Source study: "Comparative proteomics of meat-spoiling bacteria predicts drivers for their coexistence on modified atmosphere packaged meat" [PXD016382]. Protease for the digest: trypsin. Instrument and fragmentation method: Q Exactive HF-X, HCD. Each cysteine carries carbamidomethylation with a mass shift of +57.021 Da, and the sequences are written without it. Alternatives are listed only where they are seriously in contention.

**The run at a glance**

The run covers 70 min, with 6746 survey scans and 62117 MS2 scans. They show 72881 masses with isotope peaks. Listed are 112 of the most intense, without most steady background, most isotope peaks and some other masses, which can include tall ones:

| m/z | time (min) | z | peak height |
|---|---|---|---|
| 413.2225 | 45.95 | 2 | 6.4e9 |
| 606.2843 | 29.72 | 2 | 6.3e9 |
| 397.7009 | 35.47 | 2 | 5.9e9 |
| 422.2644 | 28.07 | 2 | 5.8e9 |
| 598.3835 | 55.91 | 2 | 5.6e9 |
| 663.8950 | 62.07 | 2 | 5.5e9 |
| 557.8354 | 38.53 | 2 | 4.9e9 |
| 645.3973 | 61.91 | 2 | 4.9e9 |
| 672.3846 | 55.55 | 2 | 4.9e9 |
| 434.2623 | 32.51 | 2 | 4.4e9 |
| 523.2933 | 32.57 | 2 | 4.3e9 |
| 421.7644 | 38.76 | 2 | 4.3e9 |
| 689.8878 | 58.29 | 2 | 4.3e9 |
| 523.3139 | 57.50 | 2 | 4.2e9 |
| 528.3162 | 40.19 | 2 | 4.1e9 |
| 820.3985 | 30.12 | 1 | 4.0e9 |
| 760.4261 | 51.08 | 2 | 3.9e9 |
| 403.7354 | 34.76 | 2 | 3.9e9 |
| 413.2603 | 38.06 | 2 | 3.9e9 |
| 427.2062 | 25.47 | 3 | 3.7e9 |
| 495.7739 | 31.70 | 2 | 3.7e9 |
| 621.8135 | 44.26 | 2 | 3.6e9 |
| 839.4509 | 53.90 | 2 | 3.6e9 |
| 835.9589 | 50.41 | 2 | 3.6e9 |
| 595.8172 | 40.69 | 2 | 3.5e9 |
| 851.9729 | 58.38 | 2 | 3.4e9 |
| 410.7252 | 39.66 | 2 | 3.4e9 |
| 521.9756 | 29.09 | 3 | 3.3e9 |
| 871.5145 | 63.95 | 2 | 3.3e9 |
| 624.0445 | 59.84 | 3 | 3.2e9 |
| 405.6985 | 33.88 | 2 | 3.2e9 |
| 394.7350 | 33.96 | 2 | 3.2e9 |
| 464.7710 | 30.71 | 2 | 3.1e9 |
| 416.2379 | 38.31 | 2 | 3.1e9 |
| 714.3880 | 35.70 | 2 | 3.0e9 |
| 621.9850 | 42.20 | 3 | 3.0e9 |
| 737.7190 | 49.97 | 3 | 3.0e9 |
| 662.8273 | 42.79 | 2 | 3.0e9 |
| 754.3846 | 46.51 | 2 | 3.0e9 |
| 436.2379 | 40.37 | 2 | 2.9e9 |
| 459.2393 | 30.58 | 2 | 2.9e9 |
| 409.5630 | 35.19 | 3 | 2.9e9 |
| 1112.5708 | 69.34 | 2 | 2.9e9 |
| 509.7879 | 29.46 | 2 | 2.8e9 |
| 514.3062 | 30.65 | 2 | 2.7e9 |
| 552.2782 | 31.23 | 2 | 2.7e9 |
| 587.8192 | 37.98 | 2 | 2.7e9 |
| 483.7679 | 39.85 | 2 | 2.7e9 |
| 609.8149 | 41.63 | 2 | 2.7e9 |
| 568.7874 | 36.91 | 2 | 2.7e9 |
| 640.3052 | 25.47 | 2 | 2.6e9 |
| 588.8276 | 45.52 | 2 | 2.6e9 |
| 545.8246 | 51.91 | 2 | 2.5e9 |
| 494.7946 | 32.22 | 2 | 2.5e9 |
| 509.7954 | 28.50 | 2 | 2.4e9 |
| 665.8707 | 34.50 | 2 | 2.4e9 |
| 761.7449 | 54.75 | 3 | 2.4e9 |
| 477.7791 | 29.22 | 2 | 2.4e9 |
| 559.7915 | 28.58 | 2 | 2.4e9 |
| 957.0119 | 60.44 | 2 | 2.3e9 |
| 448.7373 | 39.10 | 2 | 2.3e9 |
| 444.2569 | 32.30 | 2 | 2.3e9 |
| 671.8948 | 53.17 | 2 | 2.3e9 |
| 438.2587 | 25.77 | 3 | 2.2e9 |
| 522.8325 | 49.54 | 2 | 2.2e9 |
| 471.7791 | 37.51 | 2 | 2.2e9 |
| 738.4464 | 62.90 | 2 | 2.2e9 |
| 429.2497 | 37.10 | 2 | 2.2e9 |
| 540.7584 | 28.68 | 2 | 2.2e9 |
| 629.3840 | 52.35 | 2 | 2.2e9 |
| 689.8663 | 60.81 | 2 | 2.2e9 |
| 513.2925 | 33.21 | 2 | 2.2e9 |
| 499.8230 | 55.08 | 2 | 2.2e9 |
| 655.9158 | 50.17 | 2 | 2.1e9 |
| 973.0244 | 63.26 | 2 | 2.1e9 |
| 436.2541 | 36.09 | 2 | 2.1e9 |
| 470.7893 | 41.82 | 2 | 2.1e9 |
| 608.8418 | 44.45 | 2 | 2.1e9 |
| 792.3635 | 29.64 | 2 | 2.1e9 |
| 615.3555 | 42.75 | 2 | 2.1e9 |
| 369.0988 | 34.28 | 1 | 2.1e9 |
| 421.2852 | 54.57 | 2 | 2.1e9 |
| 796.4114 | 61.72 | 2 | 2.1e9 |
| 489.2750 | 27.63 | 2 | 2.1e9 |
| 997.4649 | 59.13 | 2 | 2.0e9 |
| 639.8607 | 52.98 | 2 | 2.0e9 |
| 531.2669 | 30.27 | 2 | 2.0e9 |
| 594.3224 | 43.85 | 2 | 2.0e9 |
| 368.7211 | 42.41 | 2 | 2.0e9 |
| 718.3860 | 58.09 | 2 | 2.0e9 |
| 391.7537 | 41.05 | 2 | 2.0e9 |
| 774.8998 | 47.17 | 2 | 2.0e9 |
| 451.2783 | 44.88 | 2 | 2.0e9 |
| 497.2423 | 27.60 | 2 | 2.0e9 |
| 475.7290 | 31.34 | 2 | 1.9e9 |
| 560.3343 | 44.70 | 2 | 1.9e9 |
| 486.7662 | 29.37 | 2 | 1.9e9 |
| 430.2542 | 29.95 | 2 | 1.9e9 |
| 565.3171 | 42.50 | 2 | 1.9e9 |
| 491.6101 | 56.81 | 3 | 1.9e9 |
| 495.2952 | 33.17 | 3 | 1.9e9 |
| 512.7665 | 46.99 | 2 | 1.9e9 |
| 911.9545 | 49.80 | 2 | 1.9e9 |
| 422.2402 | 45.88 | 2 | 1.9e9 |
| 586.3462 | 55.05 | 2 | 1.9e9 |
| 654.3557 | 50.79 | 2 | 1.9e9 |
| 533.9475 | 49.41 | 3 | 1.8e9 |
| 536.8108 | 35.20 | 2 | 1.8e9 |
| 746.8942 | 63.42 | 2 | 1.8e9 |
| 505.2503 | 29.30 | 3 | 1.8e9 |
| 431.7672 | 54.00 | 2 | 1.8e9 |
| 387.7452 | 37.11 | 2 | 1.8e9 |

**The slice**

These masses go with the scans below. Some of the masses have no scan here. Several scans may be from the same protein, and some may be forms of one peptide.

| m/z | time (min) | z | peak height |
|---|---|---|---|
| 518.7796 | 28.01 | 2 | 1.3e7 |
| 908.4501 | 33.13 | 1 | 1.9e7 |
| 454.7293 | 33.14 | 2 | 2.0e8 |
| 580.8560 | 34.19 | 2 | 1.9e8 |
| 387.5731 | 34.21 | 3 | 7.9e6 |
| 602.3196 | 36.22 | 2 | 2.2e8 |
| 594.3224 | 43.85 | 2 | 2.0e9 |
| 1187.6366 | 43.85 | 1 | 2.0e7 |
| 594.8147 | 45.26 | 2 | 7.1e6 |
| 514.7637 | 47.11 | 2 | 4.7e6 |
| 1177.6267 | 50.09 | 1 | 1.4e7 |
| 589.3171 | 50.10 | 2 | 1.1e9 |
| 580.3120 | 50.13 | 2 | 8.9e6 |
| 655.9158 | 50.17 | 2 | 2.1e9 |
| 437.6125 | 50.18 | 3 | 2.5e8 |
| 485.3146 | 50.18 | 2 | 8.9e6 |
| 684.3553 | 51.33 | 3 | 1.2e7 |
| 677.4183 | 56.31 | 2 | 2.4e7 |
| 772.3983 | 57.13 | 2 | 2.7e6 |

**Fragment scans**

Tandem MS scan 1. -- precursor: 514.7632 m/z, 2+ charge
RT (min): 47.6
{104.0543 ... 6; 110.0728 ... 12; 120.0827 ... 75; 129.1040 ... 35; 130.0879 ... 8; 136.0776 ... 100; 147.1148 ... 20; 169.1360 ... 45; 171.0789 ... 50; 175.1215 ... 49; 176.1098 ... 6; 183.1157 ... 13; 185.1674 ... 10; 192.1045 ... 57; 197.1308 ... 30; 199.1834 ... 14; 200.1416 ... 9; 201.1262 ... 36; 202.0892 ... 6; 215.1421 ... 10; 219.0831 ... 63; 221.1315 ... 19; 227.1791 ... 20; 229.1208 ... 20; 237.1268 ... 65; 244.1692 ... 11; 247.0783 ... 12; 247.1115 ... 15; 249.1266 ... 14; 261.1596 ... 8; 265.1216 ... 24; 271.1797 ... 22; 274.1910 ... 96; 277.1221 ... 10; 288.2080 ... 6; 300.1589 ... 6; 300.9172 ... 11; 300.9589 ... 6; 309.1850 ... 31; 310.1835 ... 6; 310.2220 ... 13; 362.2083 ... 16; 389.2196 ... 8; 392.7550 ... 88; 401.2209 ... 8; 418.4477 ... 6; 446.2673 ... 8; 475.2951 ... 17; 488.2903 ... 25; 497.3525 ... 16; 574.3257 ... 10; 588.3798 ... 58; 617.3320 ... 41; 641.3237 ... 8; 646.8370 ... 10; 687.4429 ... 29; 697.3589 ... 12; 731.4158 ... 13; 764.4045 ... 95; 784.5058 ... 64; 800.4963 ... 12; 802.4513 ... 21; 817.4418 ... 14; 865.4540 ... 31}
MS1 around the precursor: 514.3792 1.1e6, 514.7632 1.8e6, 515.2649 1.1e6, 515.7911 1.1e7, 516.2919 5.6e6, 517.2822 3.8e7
Fragment ions: 175.1215 [y1]; 274.1910 [y2]; 389.2196 [y3]; 488.2903 [y4]; 617.3320 [y5]; 764.4045 [y6]; 865.4540 [y7]; 265.1216 [b2]; 247.1115 [b2-H2O]; 237.1268 [a2]; 120.0827 [Imm-F]; 136.0776 [Imm-Y]
Possible peptides: {"YTFEVDVR": "very strong"}

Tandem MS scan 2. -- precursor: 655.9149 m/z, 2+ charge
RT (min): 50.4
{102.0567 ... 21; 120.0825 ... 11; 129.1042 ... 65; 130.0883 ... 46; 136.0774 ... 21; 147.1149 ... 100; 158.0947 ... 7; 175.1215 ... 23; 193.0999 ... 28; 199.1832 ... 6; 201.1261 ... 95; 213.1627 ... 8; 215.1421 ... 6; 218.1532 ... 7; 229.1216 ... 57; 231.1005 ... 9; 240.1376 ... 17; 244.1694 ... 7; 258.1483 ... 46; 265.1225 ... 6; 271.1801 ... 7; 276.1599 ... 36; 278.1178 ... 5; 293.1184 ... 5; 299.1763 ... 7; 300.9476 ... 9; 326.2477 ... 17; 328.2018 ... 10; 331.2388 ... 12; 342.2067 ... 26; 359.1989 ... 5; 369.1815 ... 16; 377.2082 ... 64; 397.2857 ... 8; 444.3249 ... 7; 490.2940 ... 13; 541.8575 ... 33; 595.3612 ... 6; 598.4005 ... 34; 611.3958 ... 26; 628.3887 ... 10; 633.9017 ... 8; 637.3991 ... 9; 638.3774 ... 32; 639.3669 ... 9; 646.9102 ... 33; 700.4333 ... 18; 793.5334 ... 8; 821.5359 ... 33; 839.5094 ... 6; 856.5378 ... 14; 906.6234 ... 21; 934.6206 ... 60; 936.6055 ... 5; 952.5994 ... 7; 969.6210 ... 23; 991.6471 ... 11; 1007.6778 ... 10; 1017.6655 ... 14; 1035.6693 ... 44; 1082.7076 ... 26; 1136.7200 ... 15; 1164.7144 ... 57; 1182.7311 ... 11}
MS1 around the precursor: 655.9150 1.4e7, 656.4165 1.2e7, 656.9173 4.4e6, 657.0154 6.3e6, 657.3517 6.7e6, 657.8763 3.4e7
Fragment ions: 147.1149 [y1]; 276.1599 [y2]; 377.2082 [y3]; 490.2940 [y4]; 700.4333 [y6]; 856.5378 [y7]; 969.6210 [y8]; 1082.7076 [y9]; 541.8575 [y9++]; 598.4005 [y10++]; 229.1216 [b2]; 342.2067 [b3]; 611.3958 [b5]; 821.5359 [b7]; 934.6206 [b8]; 1035.6693 [b9]; 1164.7144 [b10]; 129.1042 [y1-H2O]; 130.0883 [y1-NH3]; 258.1483 [y2-H2O]; 359.1989 [y3-H2O]; 839.5094 [y7-NH3]; 952.5994 [y8-NH3]; 1017.6655 [b9-H2O]; 201.1261 [a2]; 906.6234 [a8]; 1007.6778 [a9]; 1136.7200 [a10]; 646.9102 [p-H2O++]; 215.1421 [internal IT]; 231.1005 [internal TE]; 102.0567 [Imm-E]
Possible peptides: {"DIILRPIITEK": "very strong"}

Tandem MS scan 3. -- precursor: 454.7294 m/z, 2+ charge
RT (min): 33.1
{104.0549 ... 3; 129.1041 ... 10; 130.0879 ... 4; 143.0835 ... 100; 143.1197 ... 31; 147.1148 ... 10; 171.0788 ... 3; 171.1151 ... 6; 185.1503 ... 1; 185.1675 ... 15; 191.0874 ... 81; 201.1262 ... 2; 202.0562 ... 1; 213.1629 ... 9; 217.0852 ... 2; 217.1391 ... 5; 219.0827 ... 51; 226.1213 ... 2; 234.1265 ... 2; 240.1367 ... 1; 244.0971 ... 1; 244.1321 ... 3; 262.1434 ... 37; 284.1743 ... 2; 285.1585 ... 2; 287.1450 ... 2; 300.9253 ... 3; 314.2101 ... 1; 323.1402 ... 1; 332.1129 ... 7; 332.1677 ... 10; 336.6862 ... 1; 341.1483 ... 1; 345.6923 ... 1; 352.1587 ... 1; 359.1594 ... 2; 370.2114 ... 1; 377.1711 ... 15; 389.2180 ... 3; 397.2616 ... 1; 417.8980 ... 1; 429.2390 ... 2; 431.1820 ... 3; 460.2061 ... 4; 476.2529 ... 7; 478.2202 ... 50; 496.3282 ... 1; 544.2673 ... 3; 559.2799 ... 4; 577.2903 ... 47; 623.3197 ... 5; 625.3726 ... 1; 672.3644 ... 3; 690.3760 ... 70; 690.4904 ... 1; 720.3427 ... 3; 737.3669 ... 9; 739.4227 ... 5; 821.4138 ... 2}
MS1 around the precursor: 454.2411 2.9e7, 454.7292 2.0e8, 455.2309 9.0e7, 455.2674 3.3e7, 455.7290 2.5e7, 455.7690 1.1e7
Fragment ions: 147.1148 [y1]; 262.1434 [y2]; 377.1711 [y3]; 478.2202 [y4]; 577.2903 [y5]; 690.3760 [y6]; 345.6923 [y6++]; 821.4138 [y7]; 219.0827 [b2]; 332.1677 [b3]; 129.1041 [y1-H2O]; 130.0879 [y1-NH3]; 244.1321 [y2-H2O]; 359.1594 [y3-H2O]; 460.2061 [y4-H2O]; 559.2799 [y5-H2O]; 672.3644 [y6-H2O]; 336.6862 [y6-H2O++]; 191.0874 [a2]; 185.1675 [internal LV-CO]; 201.1262 [internal VT]; 213.1629 [internal LV]; 217.0852 [internal TD]; 314.2101 [internal LVT]; 332.1129 [internal TDD]; 429.2390 [internal LVTD]; 431.1820 [internal VTDD]; 104.0549 [Imm-M]
Possible peptides: {"SMLVTDDK": "very strong"}

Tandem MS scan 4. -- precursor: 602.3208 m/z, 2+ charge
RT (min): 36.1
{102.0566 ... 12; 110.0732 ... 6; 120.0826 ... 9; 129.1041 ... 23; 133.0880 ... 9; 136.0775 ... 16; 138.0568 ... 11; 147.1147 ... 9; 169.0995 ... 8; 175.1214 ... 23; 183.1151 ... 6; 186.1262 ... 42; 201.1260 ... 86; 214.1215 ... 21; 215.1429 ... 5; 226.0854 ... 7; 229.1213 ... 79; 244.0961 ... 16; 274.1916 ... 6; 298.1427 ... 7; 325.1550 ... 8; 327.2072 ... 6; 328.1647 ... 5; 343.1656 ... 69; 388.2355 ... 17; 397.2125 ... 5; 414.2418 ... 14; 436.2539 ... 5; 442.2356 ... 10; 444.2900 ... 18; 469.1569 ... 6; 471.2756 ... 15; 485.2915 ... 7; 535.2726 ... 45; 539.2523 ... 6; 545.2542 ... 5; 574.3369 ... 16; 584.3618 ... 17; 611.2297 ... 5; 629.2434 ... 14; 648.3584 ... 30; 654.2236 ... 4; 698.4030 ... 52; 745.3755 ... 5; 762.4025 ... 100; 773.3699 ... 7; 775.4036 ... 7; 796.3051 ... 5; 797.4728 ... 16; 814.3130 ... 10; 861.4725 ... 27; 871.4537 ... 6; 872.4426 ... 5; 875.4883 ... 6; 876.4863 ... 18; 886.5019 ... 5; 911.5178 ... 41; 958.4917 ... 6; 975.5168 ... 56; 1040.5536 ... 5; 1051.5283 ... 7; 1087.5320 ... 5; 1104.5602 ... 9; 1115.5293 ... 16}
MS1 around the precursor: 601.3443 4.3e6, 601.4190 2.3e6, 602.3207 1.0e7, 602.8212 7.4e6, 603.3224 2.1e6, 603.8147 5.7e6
Fragment ions: 175.1214 [y1]; 274.1916 [y2]; 388.2355 [y3]; 535.2726 [y4]; 648.3584 [y5]; 762.4025 [y6]; 861.4725 [y7]; 975.5168 [y8]; 1104.5602 [y9]; 229.1213 [b2]; 343.1656 [b3]; 442.2356 [b4]; 471.2756 [y4-CH4SO]; 584.3618 [y5-CH4SO]; 698.4030 [y6-CH4SO]; 745.3755 [y6-NH3]; 797.4728 [y7-CH4SO]; 911.5178 [y8-CH4SO]; 958.4917 [y8-NH3]; 1087.5320 [y9-NH3]; 325.1550 [b3-H2O]; 539.2523 [b5-NH3]; 201.1260 [a2]; 414.2418 [a4]; 186.1262 [internal NV-CO]; 214.1215 [internal NV]; 226.0854 [internal EN-H2O]; 244.0961 [internal EN]; 327.2072 [internal VNI]; 328.1647 [internal NVN]; 102.0566 [Imm-E]
Possible peptides: {"VENVNIM[Oxidation]NVR": "very strong"}

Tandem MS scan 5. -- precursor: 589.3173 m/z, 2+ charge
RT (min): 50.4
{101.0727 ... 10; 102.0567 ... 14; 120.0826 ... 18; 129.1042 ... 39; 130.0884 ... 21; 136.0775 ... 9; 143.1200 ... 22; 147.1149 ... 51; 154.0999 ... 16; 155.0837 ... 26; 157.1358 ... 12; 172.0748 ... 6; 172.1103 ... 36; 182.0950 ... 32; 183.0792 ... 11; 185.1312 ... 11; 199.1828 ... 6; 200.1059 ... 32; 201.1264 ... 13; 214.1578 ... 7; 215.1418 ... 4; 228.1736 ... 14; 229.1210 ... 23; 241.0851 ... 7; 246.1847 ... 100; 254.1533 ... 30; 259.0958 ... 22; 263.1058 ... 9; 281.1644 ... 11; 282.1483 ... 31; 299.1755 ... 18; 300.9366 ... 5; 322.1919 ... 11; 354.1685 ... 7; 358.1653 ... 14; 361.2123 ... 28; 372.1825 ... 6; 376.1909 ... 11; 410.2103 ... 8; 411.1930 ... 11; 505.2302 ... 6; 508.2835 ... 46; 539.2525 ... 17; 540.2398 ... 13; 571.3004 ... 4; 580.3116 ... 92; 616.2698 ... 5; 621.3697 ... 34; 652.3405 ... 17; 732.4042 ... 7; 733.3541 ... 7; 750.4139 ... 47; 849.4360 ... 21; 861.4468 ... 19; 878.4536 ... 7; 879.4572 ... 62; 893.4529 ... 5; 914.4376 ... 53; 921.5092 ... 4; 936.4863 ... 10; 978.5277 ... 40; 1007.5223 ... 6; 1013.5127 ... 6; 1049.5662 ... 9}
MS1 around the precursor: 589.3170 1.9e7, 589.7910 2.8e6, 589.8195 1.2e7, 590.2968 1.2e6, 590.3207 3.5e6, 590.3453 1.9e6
Fragment ions: 147.1149 [y1]; 246.1847 [y2]; 361.2123 [y3]; 508.2835 [y4]; 621.3697 [y5]; 750.4139 [y6]; 879.4572 [y7]; 978.5277 [y8]; 1049.5662 [y9]; 200.1059 [b2]; 299.1755 [b3]; 129.1042 [y1-H2O]; 130.0884 [y1-NH3]; 228.1736 [y2-H2O]; 732.4042 [y6-H2O]; 861.4468 [y7-H2O]; 182.0950 [b2-H2O]; 183.0792 [b2-NH3]; 281.1644 [b3-H2O]; 282.1483 [b3-NH3]; 410.2103 [b4-H2O]; 411.1930 [b4-NH3]; 539.2525 [b5-H2O]; 540.2398 [b5-NH3]; 652.3405 [b6-H2O]; 914.4376 [b8-H2O]; 1013.5127 [b9-H2O]; 101.0727 [a1]; 172.1103 [a2]; 580.3116 [p-H2O++]; 201.1264 [internal VE-CO]; 229.1210 [internal VE]; 241.0851 [internal EE-H2O]; 259.0958 [internal EE]; 263.1058 [internal FD]; 354.1685 [internal EEI-H2O]; 358.1653 [internal VEE]; 372.1825 [internal EEI]; 376.1909 [internal IFD]; 102.0567 [Imm-E]; 120.0826 [Imm-F]
Possible peptides: {"QAVEEIFDVK": "very strong"}

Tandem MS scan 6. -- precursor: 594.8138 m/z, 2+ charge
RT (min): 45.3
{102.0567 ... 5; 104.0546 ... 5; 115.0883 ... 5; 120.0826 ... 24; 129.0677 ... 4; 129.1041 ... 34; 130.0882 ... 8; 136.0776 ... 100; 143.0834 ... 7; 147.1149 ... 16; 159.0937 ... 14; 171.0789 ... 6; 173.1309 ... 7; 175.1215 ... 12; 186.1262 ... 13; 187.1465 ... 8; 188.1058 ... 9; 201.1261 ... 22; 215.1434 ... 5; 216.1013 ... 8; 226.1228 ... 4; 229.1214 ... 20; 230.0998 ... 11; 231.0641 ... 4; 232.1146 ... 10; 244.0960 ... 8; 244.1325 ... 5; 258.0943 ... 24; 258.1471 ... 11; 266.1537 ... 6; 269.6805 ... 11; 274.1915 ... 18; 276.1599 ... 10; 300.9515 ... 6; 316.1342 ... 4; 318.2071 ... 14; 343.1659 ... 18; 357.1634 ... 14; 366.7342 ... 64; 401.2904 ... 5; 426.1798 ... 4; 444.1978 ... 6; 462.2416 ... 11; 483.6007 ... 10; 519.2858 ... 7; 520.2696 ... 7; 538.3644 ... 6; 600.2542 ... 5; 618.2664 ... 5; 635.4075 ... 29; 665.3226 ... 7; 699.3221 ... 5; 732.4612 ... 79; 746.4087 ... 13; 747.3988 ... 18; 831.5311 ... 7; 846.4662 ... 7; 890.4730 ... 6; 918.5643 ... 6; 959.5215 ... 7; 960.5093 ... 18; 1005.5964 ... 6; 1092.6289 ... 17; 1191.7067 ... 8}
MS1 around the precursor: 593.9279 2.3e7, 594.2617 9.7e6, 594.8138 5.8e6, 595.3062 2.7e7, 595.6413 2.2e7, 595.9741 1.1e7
Fragment ions: 175.1215 [y1]; 274.1915 [y2]; 747.3988 [y6]; 846.4662 [y7]; 960.5093 [y8]; 229.1214 [b2]; 343.1659 [b3]; 201.1261 [a2]; 102.0567 [Imm-E]; 104.0546 [Imm-M]
Possible peptides: {"VENVNIMN[Deamidated]VR": "weak", "VENVN[Deamidated]IMNVR": "very weak"}
Localization is not certain.

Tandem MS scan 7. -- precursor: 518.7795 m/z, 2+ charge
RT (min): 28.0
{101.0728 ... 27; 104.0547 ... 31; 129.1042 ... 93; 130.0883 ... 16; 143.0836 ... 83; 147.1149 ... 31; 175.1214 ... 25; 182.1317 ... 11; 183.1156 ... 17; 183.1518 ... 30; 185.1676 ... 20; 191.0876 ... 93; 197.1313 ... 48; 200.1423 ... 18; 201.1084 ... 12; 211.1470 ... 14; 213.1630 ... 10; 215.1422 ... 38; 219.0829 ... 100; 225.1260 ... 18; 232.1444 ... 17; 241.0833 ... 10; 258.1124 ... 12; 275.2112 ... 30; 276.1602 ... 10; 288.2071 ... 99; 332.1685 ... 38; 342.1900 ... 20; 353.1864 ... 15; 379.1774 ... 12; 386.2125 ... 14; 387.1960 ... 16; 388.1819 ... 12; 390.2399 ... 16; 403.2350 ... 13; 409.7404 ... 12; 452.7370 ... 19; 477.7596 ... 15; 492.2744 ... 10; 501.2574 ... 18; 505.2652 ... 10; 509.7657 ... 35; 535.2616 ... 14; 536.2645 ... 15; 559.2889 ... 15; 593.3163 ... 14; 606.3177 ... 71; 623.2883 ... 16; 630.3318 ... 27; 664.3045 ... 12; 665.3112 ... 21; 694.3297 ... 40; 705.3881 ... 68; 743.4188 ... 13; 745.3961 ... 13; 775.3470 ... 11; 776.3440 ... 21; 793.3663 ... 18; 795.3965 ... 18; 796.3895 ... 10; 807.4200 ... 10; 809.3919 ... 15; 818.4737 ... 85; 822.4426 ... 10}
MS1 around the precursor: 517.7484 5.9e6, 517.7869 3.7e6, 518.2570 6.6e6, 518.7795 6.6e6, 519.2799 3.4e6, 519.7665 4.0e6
Against scan 3, this peptide measures about 128.10 Da heavier. Recurring here: that scan's b2, b3 and y1. Moved by the same mass: scan 3's y2 to 390.2399 (y3 here), y3 to 505.2652 (y4 here), y4 to 606.3177 (y5 here), y5 to 705.3881 (y6 here), y6 to 818.4737 (y7 here).
Fragment ions: 147.1149 [y1]; 275.2112 [y2]; 390.2399 [y3]; 505.2652 [y4]; 606.3177 [y5]; 705.3881 [y6]; 818.4737 [y7]; 409.7404 [y7++]; 219.0829 [b2]; 332.1685 [b3]; 129.1042 [y1-H2O]; 130.0883 [y1-NH3]; 191.0876 [a2]; 104.0547 [Imm-M]
Possible peptides: {"SMLVTDDKK": "very strong"}

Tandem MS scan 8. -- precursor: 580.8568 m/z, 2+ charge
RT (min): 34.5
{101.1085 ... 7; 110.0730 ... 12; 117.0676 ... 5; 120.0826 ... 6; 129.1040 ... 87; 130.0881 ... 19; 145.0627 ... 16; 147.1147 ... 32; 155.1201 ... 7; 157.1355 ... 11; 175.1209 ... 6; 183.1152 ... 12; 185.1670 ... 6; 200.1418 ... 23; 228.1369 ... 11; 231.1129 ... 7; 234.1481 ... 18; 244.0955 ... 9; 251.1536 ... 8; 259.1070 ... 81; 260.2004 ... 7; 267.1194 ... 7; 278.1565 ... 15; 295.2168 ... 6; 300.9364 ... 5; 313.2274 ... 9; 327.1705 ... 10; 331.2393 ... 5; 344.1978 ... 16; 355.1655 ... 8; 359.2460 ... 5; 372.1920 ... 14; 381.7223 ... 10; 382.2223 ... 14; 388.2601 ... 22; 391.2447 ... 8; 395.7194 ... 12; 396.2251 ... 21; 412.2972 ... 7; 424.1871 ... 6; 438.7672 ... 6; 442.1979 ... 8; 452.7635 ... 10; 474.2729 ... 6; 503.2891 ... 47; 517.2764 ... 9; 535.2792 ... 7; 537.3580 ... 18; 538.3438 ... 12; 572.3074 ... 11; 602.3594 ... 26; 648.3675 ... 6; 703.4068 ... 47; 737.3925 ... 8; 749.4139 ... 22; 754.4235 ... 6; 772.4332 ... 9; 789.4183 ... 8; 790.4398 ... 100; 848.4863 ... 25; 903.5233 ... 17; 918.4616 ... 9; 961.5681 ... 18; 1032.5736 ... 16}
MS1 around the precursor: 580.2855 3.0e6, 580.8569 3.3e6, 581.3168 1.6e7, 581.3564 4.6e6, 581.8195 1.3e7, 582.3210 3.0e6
Fragment ions: 147.1147 [y1]; 234.1481 [y2]; 535.2792 [y5]; 648.3675 [y6]; 749.4139 [y7]; 848.4863 [y8]; 961.5681 [y9]; 200.1418 [b2]; 313.2274 [b3]; 412.2972 [b4]; 129.1040 [y1-H2O]; 130.0881 [y1-NH3]; 183.1152 [b2-NH3]; 295.2168 [b3-H2O]; 101.1085 [a1]
Possible peptides: {"KAIVTLTAESK": "very strong"}
Probable co-eluting peptide: SGNLSTVNGAIK/2 at m/z 580.82, with 145.0627 [b2]; 259.1070 [b3]; 260.2004 [y2]; 331.2393 [y3]; 372.1920 [b4]; 388.2601 [y4]

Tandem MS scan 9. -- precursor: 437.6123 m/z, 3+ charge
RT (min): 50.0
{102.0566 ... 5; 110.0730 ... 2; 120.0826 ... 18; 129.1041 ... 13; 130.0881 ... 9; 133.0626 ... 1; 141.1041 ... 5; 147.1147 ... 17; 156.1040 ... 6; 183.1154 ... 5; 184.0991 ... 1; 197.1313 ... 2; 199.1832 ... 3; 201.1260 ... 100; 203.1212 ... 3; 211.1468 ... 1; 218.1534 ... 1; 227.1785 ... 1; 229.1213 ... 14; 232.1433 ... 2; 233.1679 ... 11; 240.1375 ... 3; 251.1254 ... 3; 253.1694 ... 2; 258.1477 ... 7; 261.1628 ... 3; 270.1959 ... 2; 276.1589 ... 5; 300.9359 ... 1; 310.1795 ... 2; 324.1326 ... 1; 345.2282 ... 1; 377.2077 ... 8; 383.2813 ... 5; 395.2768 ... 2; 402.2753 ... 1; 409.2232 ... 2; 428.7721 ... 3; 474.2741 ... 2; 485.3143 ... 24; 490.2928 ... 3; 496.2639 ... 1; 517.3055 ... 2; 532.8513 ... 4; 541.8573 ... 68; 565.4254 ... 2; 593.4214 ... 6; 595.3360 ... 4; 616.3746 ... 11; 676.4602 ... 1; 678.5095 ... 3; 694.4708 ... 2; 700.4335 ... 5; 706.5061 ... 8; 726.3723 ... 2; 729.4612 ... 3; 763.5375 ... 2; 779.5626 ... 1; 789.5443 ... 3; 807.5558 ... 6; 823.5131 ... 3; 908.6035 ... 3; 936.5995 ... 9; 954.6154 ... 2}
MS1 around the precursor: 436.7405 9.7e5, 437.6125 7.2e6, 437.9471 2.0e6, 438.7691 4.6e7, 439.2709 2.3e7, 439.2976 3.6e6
Same neutral mass as scan 2, in a different charge state and at about the same time. Shared peaks include that scan's b2, y1, y2, y3, y4, y6 and y9++.
Fragment ions: 147.1147 [y1]; 276.1589 [y2]; 377.2077 [y3]; 490.2928 [y4]; 700.4335 [y6]; 428.7721 [y7++]; 485.3143 [y8++]; 541.8573 [y9++]; 229.1213 [b2]; 129.1041 [y1-H2O]; 130.0881 [y1-NH3]; 258.1477 [y2-H2O]; 532.8513 [y9-H2O++]; 201.1260 [a2]; 199.1832 [internal II-CO]; 211.1468 [internal PI]; 227.1785 [internal II]; 270.1959 [internal LR]; 383.2813 [internal ILR]; 102.0566 [Imm-E]
Possible peptides: {"DIILRPIITEK": "very strong"}

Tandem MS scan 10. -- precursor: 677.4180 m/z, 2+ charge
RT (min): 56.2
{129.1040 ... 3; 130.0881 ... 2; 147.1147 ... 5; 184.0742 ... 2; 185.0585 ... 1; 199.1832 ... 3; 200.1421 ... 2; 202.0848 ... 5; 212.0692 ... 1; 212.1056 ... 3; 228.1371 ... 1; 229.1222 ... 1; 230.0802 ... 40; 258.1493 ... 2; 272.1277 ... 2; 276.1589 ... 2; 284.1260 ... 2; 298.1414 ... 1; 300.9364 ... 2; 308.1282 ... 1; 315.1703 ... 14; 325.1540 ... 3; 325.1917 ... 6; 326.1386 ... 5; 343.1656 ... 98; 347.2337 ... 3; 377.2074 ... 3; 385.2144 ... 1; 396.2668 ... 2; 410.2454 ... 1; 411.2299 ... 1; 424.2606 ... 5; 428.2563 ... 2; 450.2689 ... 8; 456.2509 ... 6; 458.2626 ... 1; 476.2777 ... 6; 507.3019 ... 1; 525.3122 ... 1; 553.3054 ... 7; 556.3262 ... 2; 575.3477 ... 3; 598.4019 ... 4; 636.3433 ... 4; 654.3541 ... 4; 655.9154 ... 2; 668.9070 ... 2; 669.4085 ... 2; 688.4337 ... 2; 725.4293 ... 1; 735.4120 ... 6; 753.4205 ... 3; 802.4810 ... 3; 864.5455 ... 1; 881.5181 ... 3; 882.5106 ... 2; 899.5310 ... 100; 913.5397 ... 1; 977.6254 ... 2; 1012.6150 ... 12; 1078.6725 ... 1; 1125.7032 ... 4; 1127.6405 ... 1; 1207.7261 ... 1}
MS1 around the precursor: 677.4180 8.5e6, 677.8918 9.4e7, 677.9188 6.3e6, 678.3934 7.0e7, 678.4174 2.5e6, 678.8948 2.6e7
Fragment ions: none
Possible peptides: not identified

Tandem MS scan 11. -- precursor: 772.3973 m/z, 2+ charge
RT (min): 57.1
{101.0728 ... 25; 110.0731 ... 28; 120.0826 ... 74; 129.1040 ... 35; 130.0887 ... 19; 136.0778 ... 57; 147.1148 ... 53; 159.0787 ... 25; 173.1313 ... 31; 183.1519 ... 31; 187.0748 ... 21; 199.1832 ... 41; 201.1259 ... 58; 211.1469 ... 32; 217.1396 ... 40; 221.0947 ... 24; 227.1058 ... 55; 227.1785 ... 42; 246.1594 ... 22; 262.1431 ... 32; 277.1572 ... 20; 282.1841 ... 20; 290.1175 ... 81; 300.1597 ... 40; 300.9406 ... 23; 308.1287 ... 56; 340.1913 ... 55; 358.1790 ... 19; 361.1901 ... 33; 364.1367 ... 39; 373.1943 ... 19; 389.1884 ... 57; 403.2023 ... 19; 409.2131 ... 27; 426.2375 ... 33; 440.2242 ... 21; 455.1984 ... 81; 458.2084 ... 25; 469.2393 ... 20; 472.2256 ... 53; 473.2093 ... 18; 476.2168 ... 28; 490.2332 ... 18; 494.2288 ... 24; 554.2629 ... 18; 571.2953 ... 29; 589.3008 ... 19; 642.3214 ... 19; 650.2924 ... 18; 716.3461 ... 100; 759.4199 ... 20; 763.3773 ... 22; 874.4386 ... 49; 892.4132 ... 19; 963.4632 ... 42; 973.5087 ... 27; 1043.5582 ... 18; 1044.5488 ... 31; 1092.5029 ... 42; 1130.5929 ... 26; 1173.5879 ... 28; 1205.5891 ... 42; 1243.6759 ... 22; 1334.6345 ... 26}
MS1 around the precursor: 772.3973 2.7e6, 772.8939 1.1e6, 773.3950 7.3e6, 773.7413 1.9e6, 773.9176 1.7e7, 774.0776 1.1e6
Fragment ions: none
Possible peptides: unidentified

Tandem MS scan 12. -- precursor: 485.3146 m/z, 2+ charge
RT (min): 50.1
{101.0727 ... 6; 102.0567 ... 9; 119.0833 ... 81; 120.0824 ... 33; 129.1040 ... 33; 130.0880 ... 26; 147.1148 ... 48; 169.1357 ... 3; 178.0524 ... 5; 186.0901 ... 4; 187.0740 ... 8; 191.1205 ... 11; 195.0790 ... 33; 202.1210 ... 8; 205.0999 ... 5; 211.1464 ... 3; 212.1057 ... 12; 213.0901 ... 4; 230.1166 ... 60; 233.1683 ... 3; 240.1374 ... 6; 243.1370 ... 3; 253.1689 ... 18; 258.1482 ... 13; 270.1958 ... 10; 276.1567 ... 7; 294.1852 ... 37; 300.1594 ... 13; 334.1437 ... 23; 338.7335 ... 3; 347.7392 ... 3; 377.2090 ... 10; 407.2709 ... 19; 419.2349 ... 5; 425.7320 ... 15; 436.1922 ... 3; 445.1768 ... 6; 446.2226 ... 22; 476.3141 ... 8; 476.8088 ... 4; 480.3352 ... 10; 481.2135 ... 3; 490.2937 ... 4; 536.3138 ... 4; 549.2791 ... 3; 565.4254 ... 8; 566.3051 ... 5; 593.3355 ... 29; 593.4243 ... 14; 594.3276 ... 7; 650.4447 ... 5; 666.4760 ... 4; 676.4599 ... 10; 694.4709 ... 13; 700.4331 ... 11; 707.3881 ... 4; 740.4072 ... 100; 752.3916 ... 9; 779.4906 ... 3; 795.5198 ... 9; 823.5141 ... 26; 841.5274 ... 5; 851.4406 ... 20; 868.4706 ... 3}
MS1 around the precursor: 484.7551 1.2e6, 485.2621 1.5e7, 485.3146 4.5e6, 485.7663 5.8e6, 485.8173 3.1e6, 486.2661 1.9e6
Relative to scan 9, this peptide measures about 341.20 Da lighter. The two peak together, so the shorter may have broken off the longer in the ion source. Recurring here: scan 9's y1, y2, y3, y4 and y6.
Fragment ions: 147.1148 [y1]; 276.1567 [y2]; 377.2090 [y3]; 490.2937 [y4]; 700.4331 [y6]; 270.1958 [b2]; 480.3352 [b4]; 593.4243 [b5]; 694.4709 [b6]; 347.7392 [b6++]; 823.5141 [b7]; 129.1040 [y1-H2O]; 130.0880 [y1-NH3]; 258.1482 [y2-H2O]; 253.1689 [b2-NH3]; 676.4599 [b6-H2O]; 338.7335 [b6-H2O++]; 565.4254 [a5]; 666.4760 [a6]; 795.5198 [a7]; 476.3141 [p-H2O++]; 102.0567 [Imm-E]
Possible peptides: {"LRPIITEK": "very strong"}

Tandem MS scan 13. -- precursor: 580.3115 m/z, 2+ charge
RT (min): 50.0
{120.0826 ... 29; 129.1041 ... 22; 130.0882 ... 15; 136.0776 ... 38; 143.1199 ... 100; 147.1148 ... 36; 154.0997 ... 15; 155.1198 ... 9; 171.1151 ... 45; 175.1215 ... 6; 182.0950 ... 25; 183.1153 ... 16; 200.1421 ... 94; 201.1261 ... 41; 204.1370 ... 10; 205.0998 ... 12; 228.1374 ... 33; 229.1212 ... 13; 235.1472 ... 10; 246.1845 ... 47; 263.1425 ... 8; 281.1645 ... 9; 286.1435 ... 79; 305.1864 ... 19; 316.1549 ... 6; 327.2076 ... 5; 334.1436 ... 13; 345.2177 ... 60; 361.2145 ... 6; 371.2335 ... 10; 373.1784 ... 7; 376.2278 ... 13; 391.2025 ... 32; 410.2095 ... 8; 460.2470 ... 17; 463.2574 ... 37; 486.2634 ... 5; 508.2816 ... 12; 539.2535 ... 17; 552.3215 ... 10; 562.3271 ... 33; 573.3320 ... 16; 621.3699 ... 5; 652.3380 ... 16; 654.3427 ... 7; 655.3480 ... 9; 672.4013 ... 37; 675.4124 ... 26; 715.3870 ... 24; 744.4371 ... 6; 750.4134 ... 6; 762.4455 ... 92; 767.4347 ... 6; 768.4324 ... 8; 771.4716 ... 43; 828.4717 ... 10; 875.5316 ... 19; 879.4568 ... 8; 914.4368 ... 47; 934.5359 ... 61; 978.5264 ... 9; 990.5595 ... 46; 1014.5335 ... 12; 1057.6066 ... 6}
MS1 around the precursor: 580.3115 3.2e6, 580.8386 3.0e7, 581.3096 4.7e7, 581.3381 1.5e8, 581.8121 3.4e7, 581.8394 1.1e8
Fragment ions: none
Possible peptides: no confident match

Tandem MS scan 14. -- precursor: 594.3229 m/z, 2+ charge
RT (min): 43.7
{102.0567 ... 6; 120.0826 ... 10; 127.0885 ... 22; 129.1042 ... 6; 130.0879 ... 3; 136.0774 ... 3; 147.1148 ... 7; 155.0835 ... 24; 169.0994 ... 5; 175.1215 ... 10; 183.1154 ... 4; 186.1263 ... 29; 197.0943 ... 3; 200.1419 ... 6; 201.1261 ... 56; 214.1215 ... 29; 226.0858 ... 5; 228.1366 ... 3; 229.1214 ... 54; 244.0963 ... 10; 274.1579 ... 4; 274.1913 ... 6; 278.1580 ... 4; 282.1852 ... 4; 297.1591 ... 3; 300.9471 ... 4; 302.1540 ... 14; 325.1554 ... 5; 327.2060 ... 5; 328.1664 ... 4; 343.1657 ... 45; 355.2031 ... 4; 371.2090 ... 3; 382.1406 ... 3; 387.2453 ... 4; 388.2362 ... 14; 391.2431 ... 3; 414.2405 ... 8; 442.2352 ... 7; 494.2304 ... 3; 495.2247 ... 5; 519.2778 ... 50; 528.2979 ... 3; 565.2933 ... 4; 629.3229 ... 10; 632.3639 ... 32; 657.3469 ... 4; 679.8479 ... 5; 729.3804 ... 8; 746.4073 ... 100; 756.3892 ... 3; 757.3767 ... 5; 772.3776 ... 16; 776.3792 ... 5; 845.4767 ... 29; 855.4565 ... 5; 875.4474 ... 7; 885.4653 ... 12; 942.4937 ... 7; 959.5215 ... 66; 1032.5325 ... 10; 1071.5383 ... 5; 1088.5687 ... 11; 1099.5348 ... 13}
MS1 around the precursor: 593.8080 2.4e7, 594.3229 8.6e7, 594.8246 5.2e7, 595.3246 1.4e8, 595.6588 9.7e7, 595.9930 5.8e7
Compared with scan 4, the neutral mass is about 16.00 Da lighter. Shared peaks include that scan's b2, b3, b4, y1, y2 and y3. Shifted by that mass: scan 4's y4 to 519.2778, y5 to 632.3639, y6 to 746.4073, y7 to 845.4767, y8 to 959.5215.
Fragment ions: 175.1215 [y1]; 274.1913 [y2]; 388.2362 [y3]; 519.2778 [y4]; 632.3639 [y5]; 746.4073 [y6]; 845.4767 [y7]; 959.5215 [y8]; 1088.5687 [y9]; 229.1214 [b2]; 343.1657 [b3]; 442.2352 [b4]; 371.2090 [y3-NH3]; 729.3804 [y6-NH3]; 942.4937 [y8-NH3]; 1071.5383 [y9-NH3]; 325.1554 [b3-H2O]; 201.1261 [a2]; 414.2405 [a4]; 186.1263 [internal NV-CO]; 200.1419 [internal NI-CO]; 214.1215 [internal NV]; 226.0858 [internal EN-H2O]; 228.1366 [internal NI]; 244.0963 [internal EN]; 327.2060 [internal VNI]; 328.1664 [internal NVN]; 102.0567 [Imm-E]
Possible peptides: {"VENVNIMNVR": "very strong"}

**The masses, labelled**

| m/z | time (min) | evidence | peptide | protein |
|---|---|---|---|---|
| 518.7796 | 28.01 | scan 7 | SMLVTDDKK | rplW |
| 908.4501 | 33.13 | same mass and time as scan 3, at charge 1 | SMLVTDDK | rplW |
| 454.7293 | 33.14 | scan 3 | SMLVTDDK | rplW |
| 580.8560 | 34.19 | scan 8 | KAIVTLTAESK | rplW |
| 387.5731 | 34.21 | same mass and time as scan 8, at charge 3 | KAIVTLTAESK | rplW |
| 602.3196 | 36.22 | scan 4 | VENVNIM[Oxidation]NVR | rplW |
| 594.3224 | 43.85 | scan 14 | VENVNIMNVR | rplW |
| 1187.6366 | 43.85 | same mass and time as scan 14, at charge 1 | VENVNIMNVR | rplW |
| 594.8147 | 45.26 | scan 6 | VENVNIMN[Deamidated]VR (only a guess) | rplW, if the peptide is right |
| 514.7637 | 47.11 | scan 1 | YTFEVDVR | rplW |
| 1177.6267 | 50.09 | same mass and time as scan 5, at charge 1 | QAVEEIFDVK | rplW |
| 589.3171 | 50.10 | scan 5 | QAVEEIFDVK | rplW |
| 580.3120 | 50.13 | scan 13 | unknown | - |
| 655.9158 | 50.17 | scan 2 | DIILRPIITEK | rplW |
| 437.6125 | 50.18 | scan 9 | DIILRPIITEK | rplW |
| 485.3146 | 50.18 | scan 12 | LRPIITEK | rplW |
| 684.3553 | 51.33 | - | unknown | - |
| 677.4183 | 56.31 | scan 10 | unknown | - |
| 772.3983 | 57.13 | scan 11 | unknown | - |

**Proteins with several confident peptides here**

- Scans 1, 2, 3, 4, 5, 7, 8, 9, 12 and 14: 8 peptides of Large ribosomal subunit protein uL23 (rplW, A0A2R7ZU71). These scans cover residues 5-32, 40-59 and 77-87 of its 94 residues. Scan 6 may belong here too.